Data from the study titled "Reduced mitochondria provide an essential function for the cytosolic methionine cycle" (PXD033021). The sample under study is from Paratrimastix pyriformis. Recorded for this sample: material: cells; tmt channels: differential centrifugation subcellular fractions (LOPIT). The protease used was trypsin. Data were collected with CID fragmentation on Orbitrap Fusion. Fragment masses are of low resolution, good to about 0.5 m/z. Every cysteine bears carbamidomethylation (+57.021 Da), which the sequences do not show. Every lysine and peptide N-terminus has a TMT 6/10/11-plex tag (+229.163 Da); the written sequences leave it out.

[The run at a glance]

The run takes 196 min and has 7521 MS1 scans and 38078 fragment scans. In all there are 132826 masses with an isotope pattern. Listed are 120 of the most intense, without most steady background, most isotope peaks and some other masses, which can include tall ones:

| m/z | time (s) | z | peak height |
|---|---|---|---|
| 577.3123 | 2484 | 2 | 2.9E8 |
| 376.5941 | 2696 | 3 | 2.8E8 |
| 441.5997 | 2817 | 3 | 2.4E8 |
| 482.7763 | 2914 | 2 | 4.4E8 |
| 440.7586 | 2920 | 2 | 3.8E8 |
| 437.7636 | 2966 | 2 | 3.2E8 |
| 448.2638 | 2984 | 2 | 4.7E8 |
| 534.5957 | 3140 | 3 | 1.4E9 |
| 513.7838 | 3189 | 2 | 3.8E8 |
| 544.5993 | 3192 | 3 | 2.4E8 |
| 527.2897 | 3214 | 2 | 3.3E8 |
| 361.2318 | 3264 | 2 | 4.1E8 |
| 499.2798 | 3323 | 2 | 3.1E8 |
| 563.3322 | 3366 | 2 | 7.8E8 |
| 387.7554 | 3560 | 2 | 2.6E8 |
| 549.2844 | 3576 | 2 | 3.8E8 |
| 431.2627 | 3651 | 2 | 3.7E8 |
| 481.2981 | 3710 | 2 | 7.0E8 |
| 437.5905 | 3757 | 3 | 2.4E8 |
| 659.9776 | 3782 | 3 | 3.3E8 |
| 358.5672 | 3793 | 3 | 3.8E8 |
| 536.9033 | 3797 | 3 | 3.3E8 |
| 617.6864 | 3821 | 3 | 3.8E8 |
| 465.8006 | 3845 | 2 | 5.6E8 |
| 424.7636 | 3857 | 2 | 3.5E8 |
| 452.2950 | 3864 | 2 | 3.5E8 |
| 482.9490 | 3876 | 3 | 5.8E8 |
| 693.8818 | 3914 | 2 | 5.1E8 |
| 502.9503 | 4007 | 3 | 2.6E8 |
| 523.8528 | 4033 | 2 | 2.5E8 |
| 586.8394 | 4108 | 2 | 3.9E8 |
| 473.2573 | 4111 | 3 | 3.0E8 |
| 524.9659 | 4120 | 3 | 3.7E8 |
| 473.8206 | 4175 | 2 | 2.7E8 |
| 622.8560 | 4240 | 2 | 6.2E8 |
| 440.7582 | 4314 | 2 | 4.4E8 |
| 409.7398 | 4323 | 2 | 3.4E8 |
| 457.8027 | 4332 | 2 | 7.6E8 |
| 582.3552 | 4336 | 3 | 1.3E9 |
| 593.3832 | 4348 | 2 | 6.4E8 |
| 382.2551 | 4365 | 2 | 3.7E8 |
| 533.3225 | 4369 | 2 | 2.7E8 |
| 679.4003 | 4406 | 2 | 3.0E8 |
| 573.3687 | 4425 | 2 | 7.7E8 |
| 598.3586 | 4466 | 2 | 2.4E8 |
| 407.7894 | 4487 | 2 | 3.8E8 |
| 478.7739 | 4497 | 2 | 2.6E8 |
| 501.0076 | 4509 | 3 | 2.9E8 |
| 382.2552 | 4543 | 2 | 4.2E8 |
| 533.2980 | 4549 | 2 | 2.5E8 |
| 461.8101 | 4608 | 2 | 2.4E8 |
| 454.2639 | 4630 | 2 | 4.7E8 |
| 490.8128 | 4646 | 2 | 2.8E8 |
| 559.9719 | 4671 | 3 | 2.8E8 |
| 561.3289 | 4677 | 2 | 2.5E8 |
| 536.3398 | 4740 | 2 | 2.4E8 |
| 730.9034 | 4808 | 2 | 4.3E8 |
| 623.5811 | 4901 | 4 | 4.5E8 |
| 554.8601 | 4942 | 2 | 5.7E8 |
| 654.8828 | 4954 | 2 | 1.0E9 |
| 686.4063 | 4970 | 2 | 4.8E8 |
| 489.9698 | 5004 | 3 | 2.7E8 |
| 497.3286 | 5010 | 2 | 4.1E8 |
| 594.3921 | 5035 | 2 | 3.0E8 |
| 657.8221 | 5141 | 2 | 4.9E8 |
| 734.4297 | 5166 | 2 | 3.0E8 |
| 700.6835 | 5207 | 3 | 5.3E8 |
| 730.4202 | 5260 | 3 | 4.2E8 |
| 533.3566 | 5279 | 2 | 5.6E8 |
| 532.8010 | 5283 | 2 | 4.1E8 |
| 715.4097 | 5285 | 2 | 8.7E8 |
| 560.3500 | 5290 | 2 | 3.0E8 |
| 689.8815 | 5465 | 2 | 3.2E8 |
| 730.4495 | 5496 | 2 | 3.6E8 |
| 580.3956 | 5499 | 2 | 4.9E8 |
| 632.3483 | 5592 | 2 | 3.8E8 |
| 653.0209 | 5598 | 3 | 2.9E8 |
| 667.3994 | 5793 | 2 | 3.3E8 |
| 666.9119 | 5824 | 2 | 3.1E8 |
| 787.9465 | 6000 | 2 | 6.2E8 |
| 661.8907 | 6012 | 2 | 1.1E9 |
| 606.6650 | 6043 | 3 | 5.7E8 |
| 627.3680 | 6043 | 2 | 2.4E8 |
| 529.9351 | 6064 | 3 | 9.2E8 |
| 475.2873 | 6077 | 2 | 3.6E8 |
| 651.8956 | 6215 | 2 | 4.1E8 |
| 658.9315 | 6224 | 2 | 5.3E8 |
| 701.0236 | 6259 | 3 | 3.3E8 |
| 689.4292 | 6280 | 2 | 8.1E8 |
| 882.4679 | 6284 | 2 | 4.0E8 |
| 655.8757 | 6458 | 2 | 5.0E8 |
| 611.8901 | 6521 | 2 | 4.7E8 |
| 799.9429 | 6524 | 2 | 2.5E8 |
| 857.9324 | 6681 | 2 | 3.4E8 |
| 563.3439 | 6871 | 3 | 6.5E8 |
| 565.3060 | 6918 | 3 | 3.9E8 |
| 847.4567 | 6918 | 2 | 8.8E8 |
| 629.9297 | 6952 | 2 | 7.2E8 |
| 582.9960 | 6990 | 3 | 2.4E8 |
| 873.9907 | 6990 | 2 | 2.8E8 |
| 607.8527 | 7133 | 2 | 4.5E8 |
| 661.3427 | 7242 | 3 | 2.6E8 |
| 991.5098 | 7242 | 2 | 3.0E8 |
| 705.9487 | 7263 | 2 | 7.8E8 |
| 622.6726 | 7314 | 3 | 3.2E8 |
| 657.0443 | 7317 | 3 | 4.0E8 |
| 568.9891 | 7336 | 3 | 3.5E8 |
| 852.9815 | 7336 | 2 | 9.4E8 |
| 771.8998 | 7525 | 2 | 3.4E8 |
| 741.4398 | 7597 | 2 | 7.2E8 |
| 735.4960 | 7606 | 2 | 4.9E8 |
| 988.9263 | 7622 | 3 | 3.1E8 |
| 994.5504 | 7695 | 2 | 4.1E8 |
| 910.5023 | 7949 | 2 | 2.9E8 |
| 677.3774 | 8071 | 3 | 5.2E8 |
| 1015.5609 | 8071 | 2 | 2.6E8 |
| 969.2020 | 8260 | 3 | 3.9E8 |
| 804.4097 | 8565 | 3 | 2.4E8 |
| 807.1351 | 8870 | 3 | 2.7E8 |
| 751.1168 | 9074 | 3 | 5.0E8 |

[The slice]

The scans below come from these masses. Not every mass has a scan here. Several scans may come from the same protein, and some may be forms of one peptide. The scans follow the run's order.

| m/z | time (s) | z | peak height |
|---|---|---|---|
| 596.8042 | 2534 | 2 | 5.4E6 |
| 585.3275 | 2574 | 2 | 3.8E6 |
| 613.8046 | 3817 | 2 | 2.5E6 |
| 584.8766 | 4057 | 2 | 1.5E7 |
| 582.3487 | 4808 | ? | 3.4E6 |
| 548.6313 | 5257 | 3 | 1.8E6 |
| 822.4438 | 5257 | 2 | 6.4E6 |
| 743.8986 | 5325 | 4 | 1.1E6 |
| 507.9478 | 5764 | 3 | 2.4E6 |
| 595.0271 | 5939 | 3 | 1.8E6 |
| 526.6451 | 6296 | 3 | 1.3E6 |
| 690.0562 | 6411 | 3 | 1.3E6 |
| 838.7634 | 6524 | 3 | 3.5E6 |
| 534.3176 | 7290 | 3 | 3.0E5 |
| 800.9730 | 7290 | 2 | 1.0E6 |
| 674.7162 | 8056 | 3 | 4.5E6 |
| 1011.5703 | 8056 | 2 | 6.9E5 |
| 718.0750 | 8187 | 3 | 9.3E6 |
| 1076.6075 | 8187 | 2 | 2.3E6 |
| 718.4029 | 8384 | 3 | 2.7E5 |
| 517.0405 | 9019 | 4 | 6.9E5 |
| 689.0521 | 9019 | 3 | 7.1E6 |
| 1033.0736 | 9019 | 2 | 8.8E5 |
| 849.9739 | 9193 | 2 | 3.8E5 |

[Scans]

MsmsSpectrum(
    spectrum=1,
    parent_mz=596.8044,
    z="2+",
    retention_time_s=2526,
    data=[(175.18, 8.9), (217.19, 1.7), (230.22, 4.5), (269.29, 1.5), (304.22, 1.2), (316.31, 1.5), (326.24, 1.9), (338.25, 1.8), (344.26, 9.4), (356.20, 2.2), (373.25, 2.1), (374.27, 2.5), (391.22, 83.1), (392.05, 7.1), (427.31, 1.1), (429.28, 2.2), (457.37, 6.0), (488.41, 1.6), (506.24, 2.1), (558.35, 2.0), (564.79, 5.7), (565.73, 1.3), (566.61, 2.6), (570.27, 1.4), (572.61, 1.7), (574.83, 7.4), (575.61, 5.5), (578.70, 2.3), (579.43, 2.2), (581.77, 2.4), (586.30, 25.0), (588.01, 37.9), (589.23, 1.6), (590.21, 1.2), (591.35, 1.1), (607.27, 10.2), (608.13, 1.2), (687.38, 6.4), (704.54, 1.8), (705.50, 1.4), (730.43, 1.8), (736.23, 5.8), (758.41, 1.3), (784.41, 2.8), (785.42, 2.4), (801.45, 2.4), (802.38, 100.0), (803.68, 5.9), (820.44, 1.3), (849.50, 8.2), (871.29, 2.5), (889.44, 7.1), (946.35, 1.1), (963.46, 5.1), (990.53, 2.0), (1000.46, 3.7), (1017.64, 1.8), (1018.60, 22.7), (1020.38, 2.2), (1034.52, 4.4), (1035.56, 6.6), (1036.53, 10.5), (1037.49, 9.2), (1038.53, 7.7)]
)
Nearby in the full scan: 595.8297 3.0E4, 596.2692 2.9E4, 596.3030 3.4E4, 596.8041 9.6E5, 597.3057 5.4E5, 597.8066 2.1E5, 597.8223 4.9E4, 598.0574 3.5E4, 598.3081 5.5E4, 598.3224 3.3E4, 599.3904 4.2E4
Proposed peptide: NLETDSER
Probability correct: 99%
From: Importin subunit beta-1 (PAPYR_1451, A0ABQ8USY4)
Ion assignments: 175.18 (y1); 344.26 (b1); 373.25 (y3-18); 374.27 (y3-17); 391.22 (y3); 392.05 (y3 iso1); 429.28 (a2); 457.37 (b2); 506.24 (y4); 586.30 (b3); 588.01 (parent-18^2); 607.27 (y5); 608.13 (y5 iso1); 687.38 (b4); 736.23 (y6); 784.41 (b5-18); 802.38 (b5); 849.50 (y7); 889.44 (b6); 990.53 (a7); 1000.46 (b7-18); 1018.60 (b7)

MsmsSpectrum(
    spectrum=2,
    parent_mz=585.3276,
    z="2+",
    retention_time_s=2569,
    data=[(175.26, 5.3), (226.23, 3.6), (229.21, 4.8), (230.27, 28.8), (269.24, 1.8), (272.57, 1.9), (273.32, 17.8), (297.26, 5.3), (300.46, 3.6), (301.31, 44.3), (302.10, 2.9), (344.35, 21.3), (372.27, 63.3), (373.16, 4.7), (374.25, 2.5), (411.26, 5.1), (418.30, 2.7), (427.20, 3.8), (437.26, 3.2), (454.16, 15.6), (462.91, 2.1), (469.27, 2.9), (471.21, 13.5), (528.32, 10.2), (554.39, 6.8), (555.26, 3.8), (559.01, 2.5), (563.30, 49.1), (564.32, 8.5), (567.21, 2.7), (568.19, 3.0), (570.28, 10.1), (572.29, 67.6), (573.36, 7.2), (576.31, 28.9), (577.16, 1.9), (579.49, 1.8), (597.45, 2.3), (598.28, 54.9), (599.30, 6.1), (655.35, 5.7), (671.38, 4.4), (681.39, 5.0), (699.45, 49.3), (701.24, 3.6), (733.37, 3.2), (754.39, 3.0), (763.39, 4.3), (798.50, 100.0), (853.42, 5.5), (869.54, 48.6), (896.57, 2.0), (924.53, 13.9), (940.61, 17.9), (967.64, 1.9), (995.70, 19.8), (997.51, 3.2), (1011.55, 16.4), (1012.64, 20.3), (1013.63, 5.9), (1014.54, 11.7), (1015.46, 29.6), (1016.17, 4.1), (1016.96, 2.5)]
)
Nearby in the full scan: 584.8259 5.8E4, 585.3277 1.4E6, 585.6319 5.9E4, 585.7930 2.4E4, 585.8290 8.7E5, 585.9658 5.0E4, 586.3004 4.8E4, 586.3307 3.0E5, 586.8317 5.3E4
Proposed peptide: AAPETPGAAR
Probability correct: 99%
From: Chromo domain-containing protein (PAPYR_5043, A0ABQ8UIE8)
Ion assignments: 175.26 (y1); 229.21 (y2-17); 273.32 (a1); 301.31 (b1); 344.35 (a2); 372.27 (b2); 373.16 (b2 iso1); 454.16 (y5-17); 469.27 (b3); 471.21 (y5); 554.39 (y6-18); 570.28 (a4); 572.29 (y6); 573.36 (y6 iso1); 576.31 (parent-18^2); 598.28 (b4); 599.30 (b4 iso1); 681.39 (b5-18); 699.45 (b5); 798.50 (y8); 853.42 (b7); 869.54 (y9); 924.53 (b8); 995.70 (b9)

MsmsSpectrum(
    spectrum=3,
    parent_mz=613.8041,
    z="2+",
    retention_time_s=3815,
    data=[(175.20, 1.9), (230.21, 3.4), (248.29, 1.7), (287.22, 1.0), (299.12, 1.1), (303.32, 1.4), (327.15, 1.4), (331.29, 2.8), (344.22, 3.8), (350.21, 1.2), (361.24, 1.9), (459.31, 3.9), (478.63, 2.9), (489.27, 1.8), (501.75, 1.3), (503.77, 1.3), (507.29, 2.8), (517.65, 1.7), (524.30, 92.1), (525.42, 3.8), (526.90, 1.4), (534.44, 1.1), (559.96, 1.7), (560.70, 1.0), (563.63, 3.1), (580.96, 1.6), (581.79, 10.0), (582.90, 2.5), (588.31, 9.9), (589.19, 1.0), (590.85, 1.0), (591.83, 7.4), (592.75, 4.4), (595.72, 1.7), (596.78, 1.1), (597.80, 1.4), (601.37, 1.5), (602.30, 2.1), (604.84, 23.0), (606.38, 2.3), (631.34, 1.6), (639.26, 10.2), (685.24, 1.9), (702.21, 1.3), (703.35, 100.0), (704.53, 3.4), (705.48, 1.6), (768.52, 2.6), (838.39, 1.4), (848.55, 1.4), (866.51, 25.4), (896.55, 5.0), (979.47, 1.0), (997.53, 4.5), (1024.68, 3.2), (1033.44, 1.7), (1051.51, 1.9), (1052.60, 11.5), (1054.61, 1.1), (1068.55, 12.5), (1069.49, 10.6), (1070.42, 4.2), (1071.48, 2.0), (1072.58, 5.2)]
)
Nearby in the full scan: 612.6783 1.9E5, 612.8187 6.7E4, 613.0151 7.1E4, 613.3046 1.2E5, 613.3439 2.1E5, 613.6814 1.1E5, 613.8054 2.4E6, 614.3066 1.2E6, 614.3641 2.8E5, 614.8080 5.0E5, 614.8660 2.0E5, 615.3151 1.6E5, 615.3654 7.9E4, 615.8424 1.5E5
Proposed peptide: TQEDYWR
Probability correct: 99%
From: Mannosyl-oligosaccharide glucosidase (PAPYR_18, A0ABQ8UWK2)
Ion assignments: 331.29 (b1); 344.22 (y2-17); 459.31 (b2); 507.29 (y3-17); 524.30 (y3); 525.42 (y3 iso1); 588.31 (b3); 589.19 (b3 iso1); 604.84 (parent-18^2); 639.26 (y4); 703.35 (b4); 704.53 (b4 iso1); 866.51 (b5); 896.55 (y6); 1052.60 (b6)

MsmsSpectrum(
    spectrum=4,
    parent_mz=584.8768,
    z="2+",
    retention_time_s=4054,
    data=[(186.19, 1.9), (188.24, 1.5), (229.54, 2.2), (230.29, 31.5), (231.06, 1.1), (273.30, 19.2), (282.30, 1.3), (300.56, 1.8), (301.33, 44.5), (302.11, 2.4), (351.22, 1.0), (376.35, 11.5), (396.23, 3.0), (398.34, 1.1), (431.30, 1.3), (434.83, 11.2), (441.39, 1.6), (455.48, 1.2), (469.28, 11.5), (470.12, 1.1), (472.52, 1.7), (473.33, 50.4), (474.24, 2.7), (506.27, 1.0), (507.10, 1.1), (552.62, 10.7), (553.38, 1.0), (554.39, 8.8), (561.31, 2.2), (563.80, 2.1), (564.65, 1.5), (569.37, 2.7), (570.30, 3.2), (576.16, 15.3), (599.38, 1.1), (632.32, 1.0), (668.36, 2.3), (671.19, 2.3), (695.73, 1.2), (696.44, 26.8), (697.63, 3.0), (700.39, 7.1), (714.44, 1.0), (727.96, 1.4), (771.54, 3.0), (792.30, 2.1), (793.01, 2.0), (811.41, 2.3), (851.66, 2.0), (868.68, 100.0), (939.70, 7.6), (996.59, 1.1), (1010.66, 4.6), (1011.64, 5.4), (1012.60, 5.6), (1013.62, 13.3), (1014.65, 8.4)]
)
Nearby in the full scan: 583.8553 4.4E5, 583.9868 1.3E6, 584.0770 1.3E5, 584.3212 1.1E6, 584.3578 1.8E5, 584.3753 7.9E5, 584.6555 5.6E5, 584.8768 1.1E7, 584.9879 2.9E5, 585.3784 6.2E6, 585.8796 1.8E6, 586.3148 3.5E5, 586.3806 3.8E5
Proposed peptide: APALNPK
Probability correct: 70%
From: Importin subunit beta-1 (PAPYR_1451, A0ABQ8USY4), if the peptide is right
Ion assignments: 273.30 (a1); 301.33 (b1); 376.35 (y1); 434.83 (y6^2); 469.28 (b3); 470.12 (b3 iso1); 473.33 (y2); 474.24 (y2 iso1); 554.39 (a4); 569.37 (y3-18); 570.30 (y3-17); 576.16 (parent-18^2); 668.36 (a5); 696.44 (b5); 697.63 (b5 iso1); 700.39 (y4); 771.54 (y5); 868.68 (y6)

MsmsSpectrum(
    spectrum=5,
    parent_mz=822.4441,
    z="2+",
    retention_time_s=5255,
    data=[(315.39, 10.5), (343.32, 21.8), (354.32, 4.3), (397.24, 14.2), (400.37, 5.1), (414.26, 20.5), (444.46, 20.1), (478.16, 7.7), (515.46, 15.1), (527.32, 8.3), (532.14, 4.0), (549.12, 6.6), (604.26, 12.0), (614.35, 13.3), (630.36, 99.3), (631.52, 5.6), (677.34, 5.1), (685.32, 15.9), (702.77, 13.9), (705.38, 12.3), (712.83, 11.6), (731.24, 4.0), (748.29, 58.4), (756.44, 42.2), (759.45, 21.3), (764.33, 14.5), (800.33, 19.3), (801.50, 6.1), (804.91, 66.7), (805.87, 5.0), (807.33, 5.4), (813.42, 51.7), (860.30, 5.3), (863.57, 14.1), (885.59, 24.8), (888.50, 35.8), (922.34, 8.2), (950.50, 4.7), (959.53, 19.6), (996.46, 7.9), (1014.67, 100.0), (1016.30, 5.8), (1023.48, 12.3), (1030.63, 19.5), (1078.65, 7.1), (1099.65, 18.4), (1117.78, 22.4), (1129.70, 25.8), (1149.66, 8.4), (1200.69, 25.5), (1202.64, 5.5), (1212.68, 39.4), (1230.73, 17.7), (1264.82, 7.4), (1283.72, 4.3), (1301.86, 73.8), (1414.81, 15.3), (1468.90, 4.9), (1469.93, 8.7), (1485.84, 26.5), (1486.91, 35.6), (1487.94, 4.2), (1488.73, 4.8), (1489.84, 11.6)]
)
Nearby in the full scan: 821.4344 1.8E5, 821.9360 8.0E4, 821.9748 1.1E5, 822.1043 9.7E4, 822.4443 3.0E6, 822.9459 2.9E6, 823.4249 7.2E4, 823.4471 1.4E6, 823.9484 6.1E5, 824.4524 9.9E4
Proposed peptide: LTADEEAASLPAAR
Probability correct: 99%
From: Mannosyl-oligosaccharide glucosidase (PAPYR_18, A0ABQ8UWK2)
Ion assignments: 315.39 (a1); 343.32 (b1); 397.24 (y4-17); 414.26 (y4); 444.46 (b2); 515.46 (b3); 527.32 (y5); 614.35 (y6); 630.36 (b4); 631.52 (b4 iso1); 685.32 (y7); 756.44 (y8); 759.45 (b5); 813.42 (parent-18^2); 885.59 (y9); 888.50 (b6); 959.53 (b7); 996.46 (y10-18); 1014.67 (y10); 1030.63 (b8); 1099.65 (b9-18); 1117.78 (b9); 1129.70 (y11); 1200.69 (y12); 1202.64 (a10); 1212.68 (b10-18); 1230.73 (b10); 1283.72 (y13-18); 1301.86 (y13); 1469.93 (b13)

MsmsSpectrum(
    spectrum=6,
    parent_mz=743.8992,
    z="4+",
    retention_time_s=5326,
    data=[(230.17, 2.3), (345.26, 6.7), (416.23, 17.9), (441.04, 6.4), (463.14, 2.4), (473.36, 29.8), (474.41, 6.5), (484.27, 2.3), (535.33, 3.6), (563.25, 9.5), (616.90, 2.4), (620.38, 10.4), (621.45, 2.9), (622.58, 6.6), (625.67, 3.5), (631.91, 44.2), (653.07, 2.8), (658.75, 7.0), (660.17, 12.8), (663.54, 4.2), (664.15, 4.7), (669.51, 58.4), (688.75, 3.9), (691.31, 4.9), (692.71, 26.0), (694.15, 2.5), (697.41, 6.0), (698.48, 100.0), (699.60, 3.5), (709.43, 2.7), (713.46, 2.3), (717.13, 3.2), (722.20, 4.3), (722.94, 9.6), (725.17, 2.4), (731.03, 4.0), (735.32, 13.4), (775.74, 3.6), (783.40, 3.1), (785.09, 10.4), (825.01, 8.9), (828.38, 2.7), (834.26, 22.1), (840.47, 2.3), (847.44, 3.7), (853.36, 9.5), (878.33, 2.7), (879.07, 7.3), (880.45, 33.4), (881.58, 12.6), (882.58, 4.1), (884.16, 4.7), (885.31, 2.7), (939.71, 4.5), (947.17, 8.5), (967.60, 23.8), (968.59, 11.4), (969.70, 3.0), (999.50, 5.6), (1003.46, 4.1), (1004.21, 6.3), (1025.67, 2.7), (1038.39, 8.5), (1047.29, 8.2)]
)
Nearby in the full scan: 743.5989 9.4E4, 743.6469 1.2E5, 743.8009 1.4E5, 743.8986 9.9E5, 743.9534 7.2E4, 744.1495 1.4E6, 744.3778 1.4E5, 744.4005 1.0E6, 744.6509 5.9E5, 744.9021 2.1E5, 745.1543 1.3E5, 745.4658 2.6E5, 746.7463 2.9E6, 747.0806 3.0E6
Proposed peptide: ADPNAADDSKPTNHLSPYFPK
Probability correct: 99%
From: Importin subunit beta-1 (PAPYR_1451, A0ABQ8USY4)
Ion assignments: 416.23 (b2); 473.36 (y2); 474.41 (y2 iso1); 484.27 (y6^2); 620.38 (y3); 621.45 (y3 iso1); 631.91 (b14^3); 669.51 (b15^3); 698.48 (b5 or b16^3); 717.13 (y10^2); 783.40 (y4); 785.09 (b18^3); 834.26 (b19^3); 853.36 (y19^3); 880.45 (y5); 881.58 (y5 iso1); 947.17 (b14^2); 967.60 (y6); 968.59 (y6 iso1); 999.50 (b8); 1038.39 (b16-18^2 or b16-17^2); 1047.29 (b16^2)

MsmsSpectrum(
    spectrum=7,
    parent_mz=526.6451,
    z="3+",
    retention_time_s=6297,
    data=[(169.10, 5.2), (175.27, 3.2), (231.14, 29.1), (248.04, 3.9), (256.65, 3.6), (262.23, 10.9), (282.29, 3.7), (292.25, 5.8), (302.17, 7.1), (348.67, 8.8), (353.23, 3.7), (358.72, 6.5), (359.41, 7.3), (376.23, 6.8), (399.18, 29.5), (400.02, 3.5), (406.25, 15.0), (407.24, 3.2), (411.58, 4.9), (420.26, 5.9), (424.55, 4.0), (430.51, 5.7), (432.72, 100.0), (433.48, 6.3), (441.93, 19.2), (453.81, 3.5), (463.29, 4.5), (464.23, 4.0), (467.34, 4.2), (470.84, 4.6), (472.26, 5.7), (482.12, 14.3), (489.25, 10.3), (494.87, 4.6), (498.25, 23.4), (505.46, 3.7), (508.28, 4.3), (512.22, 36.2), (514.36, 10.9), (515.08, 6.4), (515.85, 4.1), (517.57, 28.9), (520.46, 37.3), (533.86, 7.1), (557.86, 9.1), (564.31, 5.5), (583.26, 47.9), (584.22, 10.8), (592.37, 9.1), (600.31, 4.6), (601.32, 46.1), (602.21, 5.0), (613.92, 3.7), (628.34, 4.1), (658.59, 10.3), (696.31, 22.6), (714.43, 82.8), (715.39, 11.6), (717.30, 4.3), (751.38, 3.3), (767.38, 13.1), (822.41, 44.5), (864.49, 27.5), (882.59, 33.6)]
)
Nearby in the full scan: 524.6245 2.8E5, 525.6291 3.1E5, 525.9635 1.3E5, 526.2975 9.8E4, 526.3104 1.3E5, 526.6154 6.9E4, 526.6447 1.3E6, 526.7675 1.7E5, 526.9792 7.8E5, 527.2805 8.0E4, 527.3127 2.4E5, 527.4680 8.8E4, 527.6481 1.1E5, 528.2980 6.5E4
Proposed peptide: ELEIPALALHSR
Probability correct: 99%
From: DEAD-box ATP-dependent RNA helicase 36 (PAPYR_1200, A0ABQ8UUC5)
Ion assignments: 262.23 (y2); 348.67 (y6^2); 399.18 (y3); 400.02 (y3 iso1); 406.25 (b5^2); 432.72 (y8^2); 441.93 (b6^2); 472.26 (b2); 489.25 (y9^2 or b7-18^2); 498.25 (b7^2); 512.22 (y4); 533.86 (b8^2); 583.26 (y5); 584.22 (y5 iso1); 601.32 (b3); 602.21 (b3 iso1); 696.31 (y6 or b4-18); 714.43 (b4); 715.39 (b4 iso1); 767.38 (y7); 864.49 (y8); 882.59 (b6)

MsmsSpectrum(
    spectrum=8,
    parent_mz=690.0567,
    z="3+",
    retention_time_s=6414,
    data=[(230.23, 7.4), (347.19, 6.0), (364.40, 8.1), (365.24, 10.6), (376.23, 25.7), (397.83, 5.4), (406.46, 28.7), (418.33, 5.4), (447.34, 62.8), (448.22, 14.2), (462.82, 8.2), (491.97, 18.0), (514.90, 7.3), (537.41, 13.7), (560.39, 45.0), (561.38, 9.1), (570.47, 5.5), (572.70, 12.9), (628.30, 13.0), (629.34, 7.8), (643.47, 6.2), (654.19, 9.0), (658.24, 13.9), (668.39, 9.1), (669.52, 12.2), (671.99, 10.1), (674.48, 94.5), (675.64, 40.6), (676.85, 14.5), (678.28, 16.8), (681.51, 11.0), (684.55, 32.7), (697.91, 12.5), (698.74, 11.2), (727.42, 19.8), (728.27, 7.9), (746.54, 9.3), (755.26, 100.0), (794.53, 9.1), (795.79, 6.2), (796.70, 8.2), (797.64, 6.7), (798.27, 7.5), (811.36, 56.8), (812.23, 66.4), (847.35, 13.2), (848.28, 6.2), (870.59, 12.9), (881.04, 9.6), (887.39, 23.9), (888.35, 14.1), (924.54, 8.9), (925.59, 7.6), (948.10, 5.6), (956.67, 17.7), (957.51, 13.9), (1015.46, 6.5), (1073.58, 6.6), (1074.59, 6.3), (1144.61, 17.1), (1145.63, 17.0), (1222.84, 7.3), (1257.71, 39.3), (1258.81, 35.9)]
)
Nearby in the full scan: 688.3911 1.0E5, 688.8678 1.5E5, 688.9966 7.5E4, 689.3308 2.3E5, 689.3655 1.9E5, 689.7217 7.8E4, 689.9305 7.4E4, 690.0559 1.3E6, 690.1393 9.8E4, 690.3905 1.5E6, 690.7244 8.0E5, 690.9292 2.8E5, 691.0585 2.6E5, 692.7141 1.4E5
Proposed peptide: VANNVCWALHNIAK
Probability correct: 99%
From: Importin subunit beta-1 (PAPYR_1451, A0ABQ8USY4)
Ion assignments: 364.40 (b5^2); 376.23 (y1); 406.46 (y5^2); 447.34 (y2); 448.22 (y2 iso1); 462.82 (y6^2); 537.41 (b7^2); 560.39 (y3); 561.38 (y3 iso1); 572.70 (b8^2); 628.30 (b4); 674.48 (y4); 675.64 (y4 iso1); 697.91 (b10^2); 727.42 (b5); 728.27 (b5 iso1); 755.26 (b11^2); 794.53 (y5-17); 811.36 (y5 or b12^2); 847.35 (b13^2); 870.59 (y13^2); 887.39 (b6); 888.35 (b6 iso1); 924.54 (y6); 1073.58 (b7); 1144.61 (b8); 1257.71 (b9); 1258.81 (b9 iso1)

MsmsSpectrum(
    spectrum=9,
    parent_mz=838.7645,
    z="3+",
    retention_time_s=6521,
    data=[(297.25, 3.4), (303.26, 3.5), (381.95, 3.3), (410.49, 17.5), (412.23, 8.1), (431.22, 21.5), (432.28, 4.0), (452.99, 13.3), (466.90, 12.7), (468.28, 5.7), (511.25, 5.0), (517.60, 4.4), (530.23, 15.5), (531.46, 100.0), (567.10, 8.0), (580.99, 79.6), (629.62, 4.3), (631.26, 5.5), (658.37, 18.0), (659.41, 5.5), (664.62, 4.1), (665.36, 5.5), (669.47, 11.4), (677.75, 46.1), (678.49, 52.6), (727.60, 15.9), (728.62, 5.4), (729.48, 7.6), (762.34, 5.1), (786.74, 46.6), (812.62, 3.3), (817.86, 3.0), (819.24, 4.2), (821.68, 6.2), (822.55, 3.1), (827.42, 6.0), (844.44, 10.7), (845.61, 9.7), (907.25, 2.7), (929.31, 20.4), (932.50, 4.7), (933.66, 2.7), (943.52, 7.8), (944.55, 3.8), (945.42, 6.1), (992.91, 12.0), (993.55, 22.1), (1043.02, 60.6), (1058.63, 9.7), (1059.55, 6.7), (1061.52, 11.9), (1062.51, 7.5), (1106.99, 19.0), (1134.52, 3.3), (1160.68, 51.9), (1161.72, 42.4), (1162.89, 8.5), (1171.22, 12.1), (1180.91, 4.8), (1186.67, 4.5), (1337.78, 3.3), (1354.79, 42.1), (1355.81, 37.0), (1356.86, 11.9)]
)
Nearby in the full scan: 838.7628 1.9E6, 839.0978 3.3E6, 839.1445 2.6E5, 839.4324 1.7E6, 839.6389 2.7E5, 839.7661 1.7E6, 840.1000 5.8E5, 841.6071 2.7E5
Proposed peptide: THYMGIEVPAQDVWQVQQR
Probability correct: 99%
From: Mannosyl-oligosaccharide glucosidase (PAPYR_18, A0ABQ8UWK2)
Ion assignments: 410.49 (b5^2); 431.22 (y3); 432.28 (y3 iso1); 466.90 (b6^2); 468.28 (b2); 530.23 (y4); 531.46 (b7^2); 580.99 (b8^2); 631.26 (b3); 658.37 (y5); 659.41 (y5 iso1); 677.75 (y11^2); 727.60 (y12^2); 762.34 (b4); 786.74 (b12^2); 844.44 (y6); 929.31 (b14^2); 932.50 (b6); 933.66 (b6 iso1); 943.52 (y7); 944.55 (y7 iso1); 992.91 (b15^2); 1043.02 (b16^2); 1058.63 (y8); 1059.55 (y8 iso1); 1061.52 (b7); 1062.51 (b7 iso1); 1106.99 (b17^2); 1160.68 (b8); 1161.72 (b8 iso1); 1186.67 (y9); 1354.79 (y11); 1355.81 (y11 iso1)

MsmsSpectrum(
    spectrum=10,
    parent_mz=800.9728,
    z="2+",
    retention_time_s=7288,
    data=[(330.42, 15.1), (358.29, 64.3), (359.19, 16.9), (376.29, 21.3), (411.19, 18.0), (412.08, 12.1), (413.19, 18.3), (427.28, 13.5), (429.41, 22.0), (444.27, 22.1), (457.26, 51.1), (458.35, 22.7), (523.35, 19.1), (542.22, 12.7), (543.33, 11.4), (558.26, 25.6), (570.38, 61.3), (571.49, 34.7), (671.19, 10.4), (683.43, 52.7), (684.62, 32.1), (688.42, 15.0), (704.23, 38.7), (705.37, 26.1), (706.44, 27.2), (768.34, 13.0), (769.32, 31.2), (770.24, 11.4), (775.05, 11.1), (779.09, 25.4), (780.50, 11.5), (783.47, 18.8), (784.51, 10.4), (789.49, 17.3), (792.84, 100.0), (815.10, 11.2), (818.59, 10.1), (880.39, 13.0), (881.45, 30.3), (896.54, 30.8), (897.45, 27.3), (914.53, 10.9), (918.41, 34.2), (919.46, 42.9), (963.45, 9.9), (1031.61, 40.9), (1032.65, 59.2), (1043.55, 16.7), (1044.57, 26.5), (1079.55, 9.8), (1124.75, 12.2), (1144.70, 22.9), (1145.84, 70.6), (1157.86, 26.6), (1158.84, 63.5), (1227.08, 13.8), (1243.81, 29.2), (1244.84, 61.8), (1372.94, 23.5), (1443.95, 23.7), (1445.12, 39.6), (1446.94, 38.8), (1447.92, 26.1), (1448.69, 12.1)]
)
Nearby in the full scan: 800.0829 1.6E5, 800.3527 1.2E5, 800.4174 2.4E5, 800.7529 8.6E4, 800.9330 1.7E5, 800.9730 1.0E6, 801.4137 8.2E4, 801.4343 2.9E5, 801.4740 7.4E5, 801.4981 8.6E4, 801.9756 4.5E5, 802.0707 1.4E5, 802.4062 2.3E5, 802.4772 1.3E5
Proposed peptide: QVLLNVFNPATR
Probability correct: 99%
From: Importin subunit beta-1 (PAPYR_1451, A0ABQ8USY4)
Ion assignments: 358.29 (b1); 359.19 (b1 iso1); 427.28 (y4-17); 429.41 (a2); 444.27 (y4); 457.26 (b2); 558.26 (y5); 570.38 (b3); 683.43 (b4); 705.37 (y6); 780.50 (b5-17); 896.54 (b6); 918.41 (y8); 1031.61 (y9); 1043.55 (b7); 1144.70 (y10); 1243.81 (y11)

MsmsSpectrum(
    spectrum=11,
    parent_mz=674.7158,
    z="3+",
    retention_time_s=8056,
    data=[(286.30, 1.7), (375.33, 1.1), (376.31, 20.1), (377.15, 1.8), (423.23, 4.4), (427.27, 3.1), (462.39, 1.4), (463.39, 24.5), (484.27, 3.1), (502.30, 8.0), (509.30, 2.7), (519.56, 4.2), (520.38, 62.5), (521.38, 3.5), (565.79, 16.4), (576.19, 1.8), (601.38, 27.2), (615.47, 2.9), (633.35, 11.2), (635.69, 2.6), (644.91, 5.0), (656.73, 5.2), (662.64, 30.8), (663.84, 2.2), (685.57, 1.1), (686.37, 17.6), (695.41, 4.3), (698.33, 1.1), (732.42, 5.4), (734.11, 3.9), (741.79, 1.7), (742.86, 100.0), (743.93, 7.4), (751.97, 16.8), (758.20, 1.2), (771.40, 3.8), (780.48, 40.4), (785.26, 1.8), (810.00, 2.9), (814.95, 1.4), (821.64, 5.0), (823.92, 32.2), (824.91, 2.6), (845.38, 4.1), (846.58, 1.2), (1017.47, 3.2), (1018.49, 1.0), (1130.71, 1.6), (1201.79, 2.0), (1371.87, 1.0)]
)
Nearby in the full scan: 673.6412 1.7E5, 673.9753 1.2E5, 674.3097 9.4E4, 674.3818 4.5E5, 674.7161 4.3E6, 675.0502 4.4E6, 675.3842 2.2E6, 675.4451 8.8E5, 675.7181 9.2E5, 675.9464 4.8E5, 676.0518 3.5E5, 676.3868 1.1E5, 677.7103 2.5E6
Proposed peptide: SCVGVIGDLASTLGSK
Probability correct: 99%
From: Importin subunit beta-1 (PAPYR_1451, A0ABQ8USY4)
Ion assignments: 376.31 (y1); 377.15 (y1 iso1); 463.39 (y2); 502.30 (y3-18); 509.30 (b8^2); 520.38 (y3); 521.38 (y3 iso1); 565.79 (b9^2); 601.38 (b10^2); 633.35 (y4 or b4); 644.91 (b11^2); 686.37 (b12-18^2 or y12-18^2); 732.42 (b5); 742.86 (b13-18^2); 751.97 (b13^2); 771.40 (b14-18^2); 780.48 (b14^2); 821.64 (y6); 823.92 (b15^2); 845.38 (b6); 1017.47 (b8); 1018.49 (b8 iso1); 1130.71 (b9)

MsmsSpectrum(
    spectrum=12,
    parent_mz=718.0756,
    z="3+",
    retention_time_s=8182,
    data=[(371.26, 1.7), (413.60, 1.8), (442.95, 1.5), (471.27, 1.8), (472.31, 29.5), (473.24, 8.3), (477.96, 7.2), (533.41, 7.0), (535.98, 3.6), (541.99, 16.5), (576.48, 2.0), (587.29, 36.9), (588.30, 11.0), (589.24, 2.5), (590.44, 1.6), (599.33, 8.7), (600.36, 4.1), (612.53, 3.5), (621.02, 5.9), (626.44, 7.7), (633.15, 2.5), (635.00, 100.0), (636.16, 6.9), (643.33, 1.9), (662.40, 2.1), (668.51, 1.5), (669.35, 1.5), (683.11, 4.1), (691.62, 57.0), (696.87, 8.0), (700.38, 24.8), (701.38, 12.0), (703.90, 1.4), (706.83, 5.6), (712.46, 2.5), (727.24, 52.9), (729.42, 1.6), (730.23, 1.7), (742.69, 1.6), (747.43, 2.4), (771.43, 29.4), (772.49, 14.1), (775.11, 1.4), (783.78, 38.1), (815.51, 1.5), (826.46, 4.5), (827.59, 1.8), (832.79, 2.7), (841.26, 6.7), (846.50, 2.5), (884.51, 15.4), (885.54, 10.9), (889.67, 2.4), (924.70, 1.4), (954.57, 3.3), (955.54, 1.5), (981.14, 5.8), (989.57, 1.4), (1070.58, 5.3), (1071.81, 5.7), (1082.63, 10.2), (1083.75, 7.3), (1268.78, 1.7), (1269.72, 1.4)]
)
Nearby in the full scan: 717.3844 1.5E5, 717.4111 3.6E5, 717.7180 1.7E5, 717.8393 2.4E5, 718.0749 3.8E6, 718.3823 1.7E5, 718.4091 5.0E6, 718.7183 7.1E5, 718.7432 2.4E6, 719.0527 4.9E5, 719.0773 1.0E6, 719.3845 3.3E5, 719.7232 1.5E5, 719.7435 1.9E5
Proposed peptide: QLQLNQQWLALDPTVR
Probability correct: 99%
From: Importin subunit beta-1 (PAPYR_1451, A0ABQ8USY4)
Ion assignments: 472.31 (y4); 473.24 (y4 iso1); 535.98 (y9^2); 541.99 (b7^2); 587.29 (y5); 588.30 (y5 iso1); 599.33 (b3); 600.36 (b3 iso1); 635.00 (b8^2); 691.62 (b9^2); 700.38 (y6); 701.38 (y6 iso1); 712.46 (b4); 727.24 (b10^2); 771.43 (y7); 772.49 (y7 iso1); 783.78 (b11^2); 826.46 (b5); 827.59 (b5 iso1); 884.51 (y8); 885.54 (y8 iso1); 954.57 (b6); 955.54 (b6 iso1); 1070.58 (y9); 1082.63 (b7); 1083.75 (b7 iso1)

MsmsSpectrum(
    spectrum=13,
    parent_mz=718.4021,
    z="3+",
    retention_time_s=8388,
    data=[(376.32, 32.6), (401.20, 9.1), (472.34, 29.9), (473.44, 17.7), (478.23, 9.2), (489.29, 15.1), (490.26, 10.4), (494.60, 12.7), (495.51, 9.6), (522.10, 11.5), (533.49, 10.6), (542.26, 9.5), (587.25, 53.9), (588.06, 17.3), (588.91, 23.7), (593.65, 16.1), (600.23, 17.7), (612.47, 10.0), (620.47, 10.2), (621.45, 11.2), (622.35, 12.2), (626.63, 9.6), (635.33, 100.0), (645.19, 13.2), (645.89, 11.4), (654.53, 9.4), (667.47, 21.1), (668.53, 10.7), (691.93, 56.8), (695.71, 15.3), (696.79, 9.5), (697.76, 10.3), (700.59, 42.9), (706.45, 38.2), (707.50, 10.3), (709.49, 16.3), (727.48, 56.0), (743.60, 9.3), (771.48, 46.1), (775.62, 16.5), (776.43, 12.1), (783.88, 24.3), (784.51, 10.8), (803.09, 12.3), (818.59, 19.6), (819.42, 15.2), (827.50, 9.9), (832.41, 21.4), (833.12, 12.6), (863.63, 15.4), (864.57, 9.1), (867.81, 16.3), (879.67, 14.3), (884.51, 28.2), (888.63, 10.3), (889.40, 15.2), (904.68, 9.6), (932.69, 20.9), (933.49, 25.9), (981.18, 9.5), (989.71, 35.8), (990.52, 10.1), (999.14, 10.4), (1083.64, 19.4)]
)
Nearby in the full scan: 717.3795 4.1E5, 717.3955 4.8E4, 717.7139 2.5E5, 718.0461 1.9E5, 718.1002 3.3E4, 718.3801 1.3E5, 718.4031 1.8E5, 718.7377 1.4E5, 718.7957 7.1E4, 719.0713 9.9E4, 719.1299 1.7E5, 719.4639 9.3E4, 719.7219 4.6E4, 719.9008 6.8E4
Compared with scan 12, the neutral mass is about 0.98 Da heavier. Shared peaks include that scan's b8^2, b9^2, b10^2, y5, y6, y7 and y8.
Proposed peptide: Q[+0.9840]LQLNQQWLALDPTVR
Probability correct: 65%
Alternatives: QLQ[+0.9840]LNQQWLALDPTVR (25%)
From: Importin subunit beta-1 (PAPYR_1451, A0ABQ8USY4)
Ion assignments (top candidate): 472.34 (y4 or b2); 587.25 (y5); 588.06 (y5 iso1); 635.33 (b8^2); 691.93 (b9^2); 700.59 (y6); 727.48 (b10^2); 771.48 (y7); 827.50 (b5); 884.51 (y8); 1083.64 (b7)

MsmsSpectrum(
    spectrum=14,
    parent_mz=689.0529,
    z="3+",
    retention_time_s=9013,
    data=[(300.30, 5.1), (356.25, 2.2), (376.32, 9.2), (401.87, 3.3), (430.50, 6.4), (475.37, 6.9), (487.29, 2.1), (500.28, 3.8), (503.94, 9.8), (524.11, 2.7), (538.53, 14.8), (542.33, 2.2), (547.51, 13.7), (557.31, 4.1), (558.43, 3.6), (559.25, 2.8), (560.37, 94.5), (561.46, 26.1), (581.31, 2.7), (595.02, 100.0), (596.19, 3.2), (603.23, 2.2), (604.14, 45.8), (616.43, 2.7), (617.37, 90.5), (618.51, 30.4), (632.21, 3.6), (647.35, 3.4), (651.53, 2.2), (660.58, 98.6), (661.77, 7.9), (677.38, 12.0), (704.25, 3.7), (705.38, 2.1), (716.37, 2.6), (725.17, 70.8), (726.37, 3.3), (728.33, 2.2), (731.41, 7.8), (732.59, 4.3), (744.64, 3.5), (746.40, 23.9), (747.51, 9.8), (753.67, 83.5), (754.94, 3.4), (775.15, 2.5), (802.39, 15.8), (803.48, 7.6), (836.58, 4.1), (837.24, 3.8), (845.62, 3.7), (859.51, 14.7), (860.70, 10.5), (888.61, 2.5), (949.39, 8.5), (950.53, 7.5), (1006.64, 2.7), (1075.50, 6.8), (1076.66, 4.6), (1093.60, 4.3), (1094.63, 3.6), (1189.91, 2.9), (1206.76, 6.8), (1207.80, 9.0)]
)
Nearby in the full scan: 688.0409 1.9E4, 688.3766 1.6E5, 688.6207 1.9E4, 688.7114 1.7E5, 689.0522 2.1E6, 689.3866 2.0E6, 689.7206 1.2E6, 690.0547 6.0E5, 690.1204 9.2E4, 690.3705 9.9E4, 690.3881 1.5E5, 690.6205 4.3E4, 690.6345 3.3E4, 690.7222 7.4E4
Proposed peptide: DAAMLAFGSILEGPSK
Probability correct: 99%
From: Importin subunit beta-1 (PAPYR_1451, A0ABQ8USY4)
Ion assignments: 376.32 (y1); 487.29 (b3); 503.94 (b8^2); 538.53 (b9-18^2); 542.33 (y3-18); 547.51 (b9^2); 560.37 (y3); 561.46 (y3 iso1); 595.02 (b10-18^2); 604.14 (b10^2); 617.37 (y4); 618.51 (y4 iso1); 660.58 (b11^2); 725.17 (b12^2); 731.41 (b5); 732.59 (b5 iso1); 746.40 (y5); 747.51 (y5 iso1); 753.67 (b13^2); 802.39 (b6); 803.48 (b6 iso1); 845.62 (b15^2); 859.51 (y6); 860.70 (y6 iso1); 949.39 (b7); 1006.64 (b8); 1075.50 (b9-18); 1076.66 (b9-18 iso1); 1093.60 (b9); 1094.63 (b9 iso1); 1206.76 (b10)

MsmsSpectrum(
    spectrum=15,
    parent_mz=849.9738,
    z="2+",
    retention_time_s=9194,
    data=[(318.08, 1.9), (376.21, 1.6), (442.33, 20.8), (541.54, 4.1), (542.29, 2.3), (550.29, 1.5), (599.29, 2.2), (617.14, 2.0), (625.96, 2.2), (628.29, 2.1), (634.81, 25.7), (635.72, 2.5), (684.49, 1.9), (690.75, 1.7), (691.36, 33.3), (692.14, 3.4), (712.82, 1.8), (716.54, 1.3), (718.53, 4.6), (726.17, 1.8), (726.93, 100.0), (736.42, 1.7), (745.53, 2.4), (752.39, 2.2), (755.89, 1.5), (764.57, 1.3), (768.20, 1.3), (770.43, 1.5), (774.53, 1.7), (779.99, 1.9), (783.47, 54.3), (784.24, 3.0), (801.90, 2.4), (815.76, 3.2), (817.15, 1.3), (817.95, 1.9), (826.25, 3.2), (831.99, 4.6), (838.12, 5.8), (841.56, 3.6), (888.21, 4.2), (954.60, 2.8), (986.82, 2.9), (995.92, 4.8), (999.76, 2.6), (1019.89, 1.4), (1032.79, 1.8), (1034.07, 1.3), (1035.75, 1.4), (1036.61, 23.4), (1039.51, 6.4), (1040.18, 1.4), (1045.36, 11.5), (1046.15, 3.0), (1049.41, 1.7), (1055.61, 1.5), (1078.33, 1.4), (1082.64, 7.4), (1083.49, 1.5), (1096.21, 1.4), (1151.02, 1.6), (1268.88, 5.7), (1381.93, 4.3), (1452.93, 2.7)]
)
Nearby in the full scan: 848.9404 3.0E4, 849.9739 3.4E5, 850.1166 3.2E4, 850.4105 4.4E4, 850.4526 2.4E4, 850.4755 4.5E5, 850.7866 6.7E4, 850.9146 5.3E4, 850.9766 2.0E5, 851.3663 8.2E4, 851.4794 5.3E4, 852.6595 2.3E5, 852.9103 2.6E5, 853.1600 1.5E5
Proposed peptide: QLQLNQQWLALD
Probability correct: 99%
From: Importin subunit beta-1 (PAPYR_1451, A0ABQ8USY4)
Ion assignments: 745.53 (y6); 954.60 (b6); 1268.88 (b8); 1381.93 (b9); 1452.93 (b10)

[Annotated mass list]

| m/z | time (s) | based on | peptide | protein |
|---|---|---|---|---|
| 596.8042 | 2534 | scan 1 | NLETDSER | Importin subunit beta-1 (A0ABQ8USY4) |
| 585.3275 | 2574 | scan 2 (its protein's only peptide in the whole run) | AAPETPGAAR | Chromo domain-containing protein (A0ABQ8UIE8) (rests on one peptide) |
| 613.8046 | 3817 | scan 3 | TQEDYWR | Mannosyl-oligosaccharide glucosidase (A0ABQ8UWK2) |
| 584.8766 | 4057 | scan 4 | APALNPK (uncertain) | Importin subunit beta-1 (A0ABQ8USY4), if the peptide is right |
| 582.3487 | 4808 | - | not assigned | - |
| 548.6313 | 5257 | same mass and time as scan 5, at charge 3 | LTADEEAASLPAAR | Mannosyl-oligosaccharide glucosidase (A0ABQ8UWK2) |
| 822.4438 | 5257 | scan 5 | LTADEEAASLPAAR | Mannosyl-oligosaccharide glucosidase (A0ABQ8UWK2) |
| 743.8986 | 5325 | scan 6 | ADPNAADDSKPTNHLSPYFPK | Importin subunit beta-1 (A0ABQ8USY4) |
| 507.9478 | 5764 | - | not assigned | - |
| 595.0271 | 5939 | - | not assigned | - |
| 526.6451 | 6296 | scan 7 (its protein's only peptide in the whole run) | ELEIPALALHSR | DEAD-box ATP-dependent RNA helicase 36 (A0ABQ8UUC5) (rests on one peptide) |
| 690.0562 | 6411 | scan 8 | VANNVCWALHNIAK | Importin subunit beta-1 (A0ABQ8USY4) |
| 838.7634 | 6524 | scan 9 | THYMGIEVPAQDVWQVQQR | Mannosyl-oligosaccharide glucosidase (A0ABQ8UWK2) |
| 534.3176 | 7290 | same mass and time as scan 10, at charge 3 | QVLLNVFNPATR | Importin subunit beta-1 (A0ABQ8USY4) |
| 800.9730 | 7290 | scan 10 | QVLLNVFNPATR | Importin subunit beta-1 (A0ABQ8USY4) |
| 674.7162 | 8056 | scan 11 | SCVGVIGDLASTLGSK | Importin subunit beta-1 (A0ABQ8USY4) |
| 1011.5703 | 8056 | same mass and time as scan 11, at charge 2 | SCVGVIGDLASTLGSK | Importin subunit beta-1 (A0ABQ8USY4) |
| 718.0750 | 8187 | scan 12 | QLQLNQQWLALDPTVR | Importin subunit beta-1 (A0ABQ8USY4) |
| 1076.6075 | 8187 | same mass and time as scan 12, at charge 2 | QLQLNQQWLALDPTVR | Importin subunit beta-1 (A0ABQ8USY4) |
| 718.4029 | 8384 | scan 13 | Q[+0.9840]LQLNQQWLALDPTVR (site uncertain) | Importin subunit beta-1 (A0ABQ8USY4) |
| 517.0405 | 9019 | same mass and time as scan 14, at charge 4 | DAAMLAFGSILEGPSK | Importin subunit beta-1 (A0ABQ8USY4) |
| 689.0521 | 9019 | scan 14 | DAAMLAFGSILEGPSK | Importin subunit beta-1 (A0ABQ8USY4) |
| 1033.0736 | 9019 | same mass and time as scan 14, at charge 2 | DAAMLAFGSILEGPSK | Importin subunit beta-1 (A0ABQ8USY4) |
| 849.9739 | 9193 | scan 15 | QLQLNQQWLALD | Importin subunit beta-1 (A0ABQ8USY4) |

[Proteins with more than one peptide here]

- Scans 1, 6, 8, 10, 11, 12, 13, 14 and 15: 8 peptides of Importin subunit beta-1 (PAPYR_1451, A0ABQ8USY4). These scans cover residues 6-17, 73-88, 206-213, 386-401, 466-500 and 802-817 of its 856 residues. Scan 4 may belong here too.
- Scans 3, 5 and 9: 3 peptides of Mannosyl-oligosaccharide glucosidase (PAPYR_18, A0ABQ8UWK2). These scans cover residues 170-188, 265-278 and 725-731 of its 820 residues.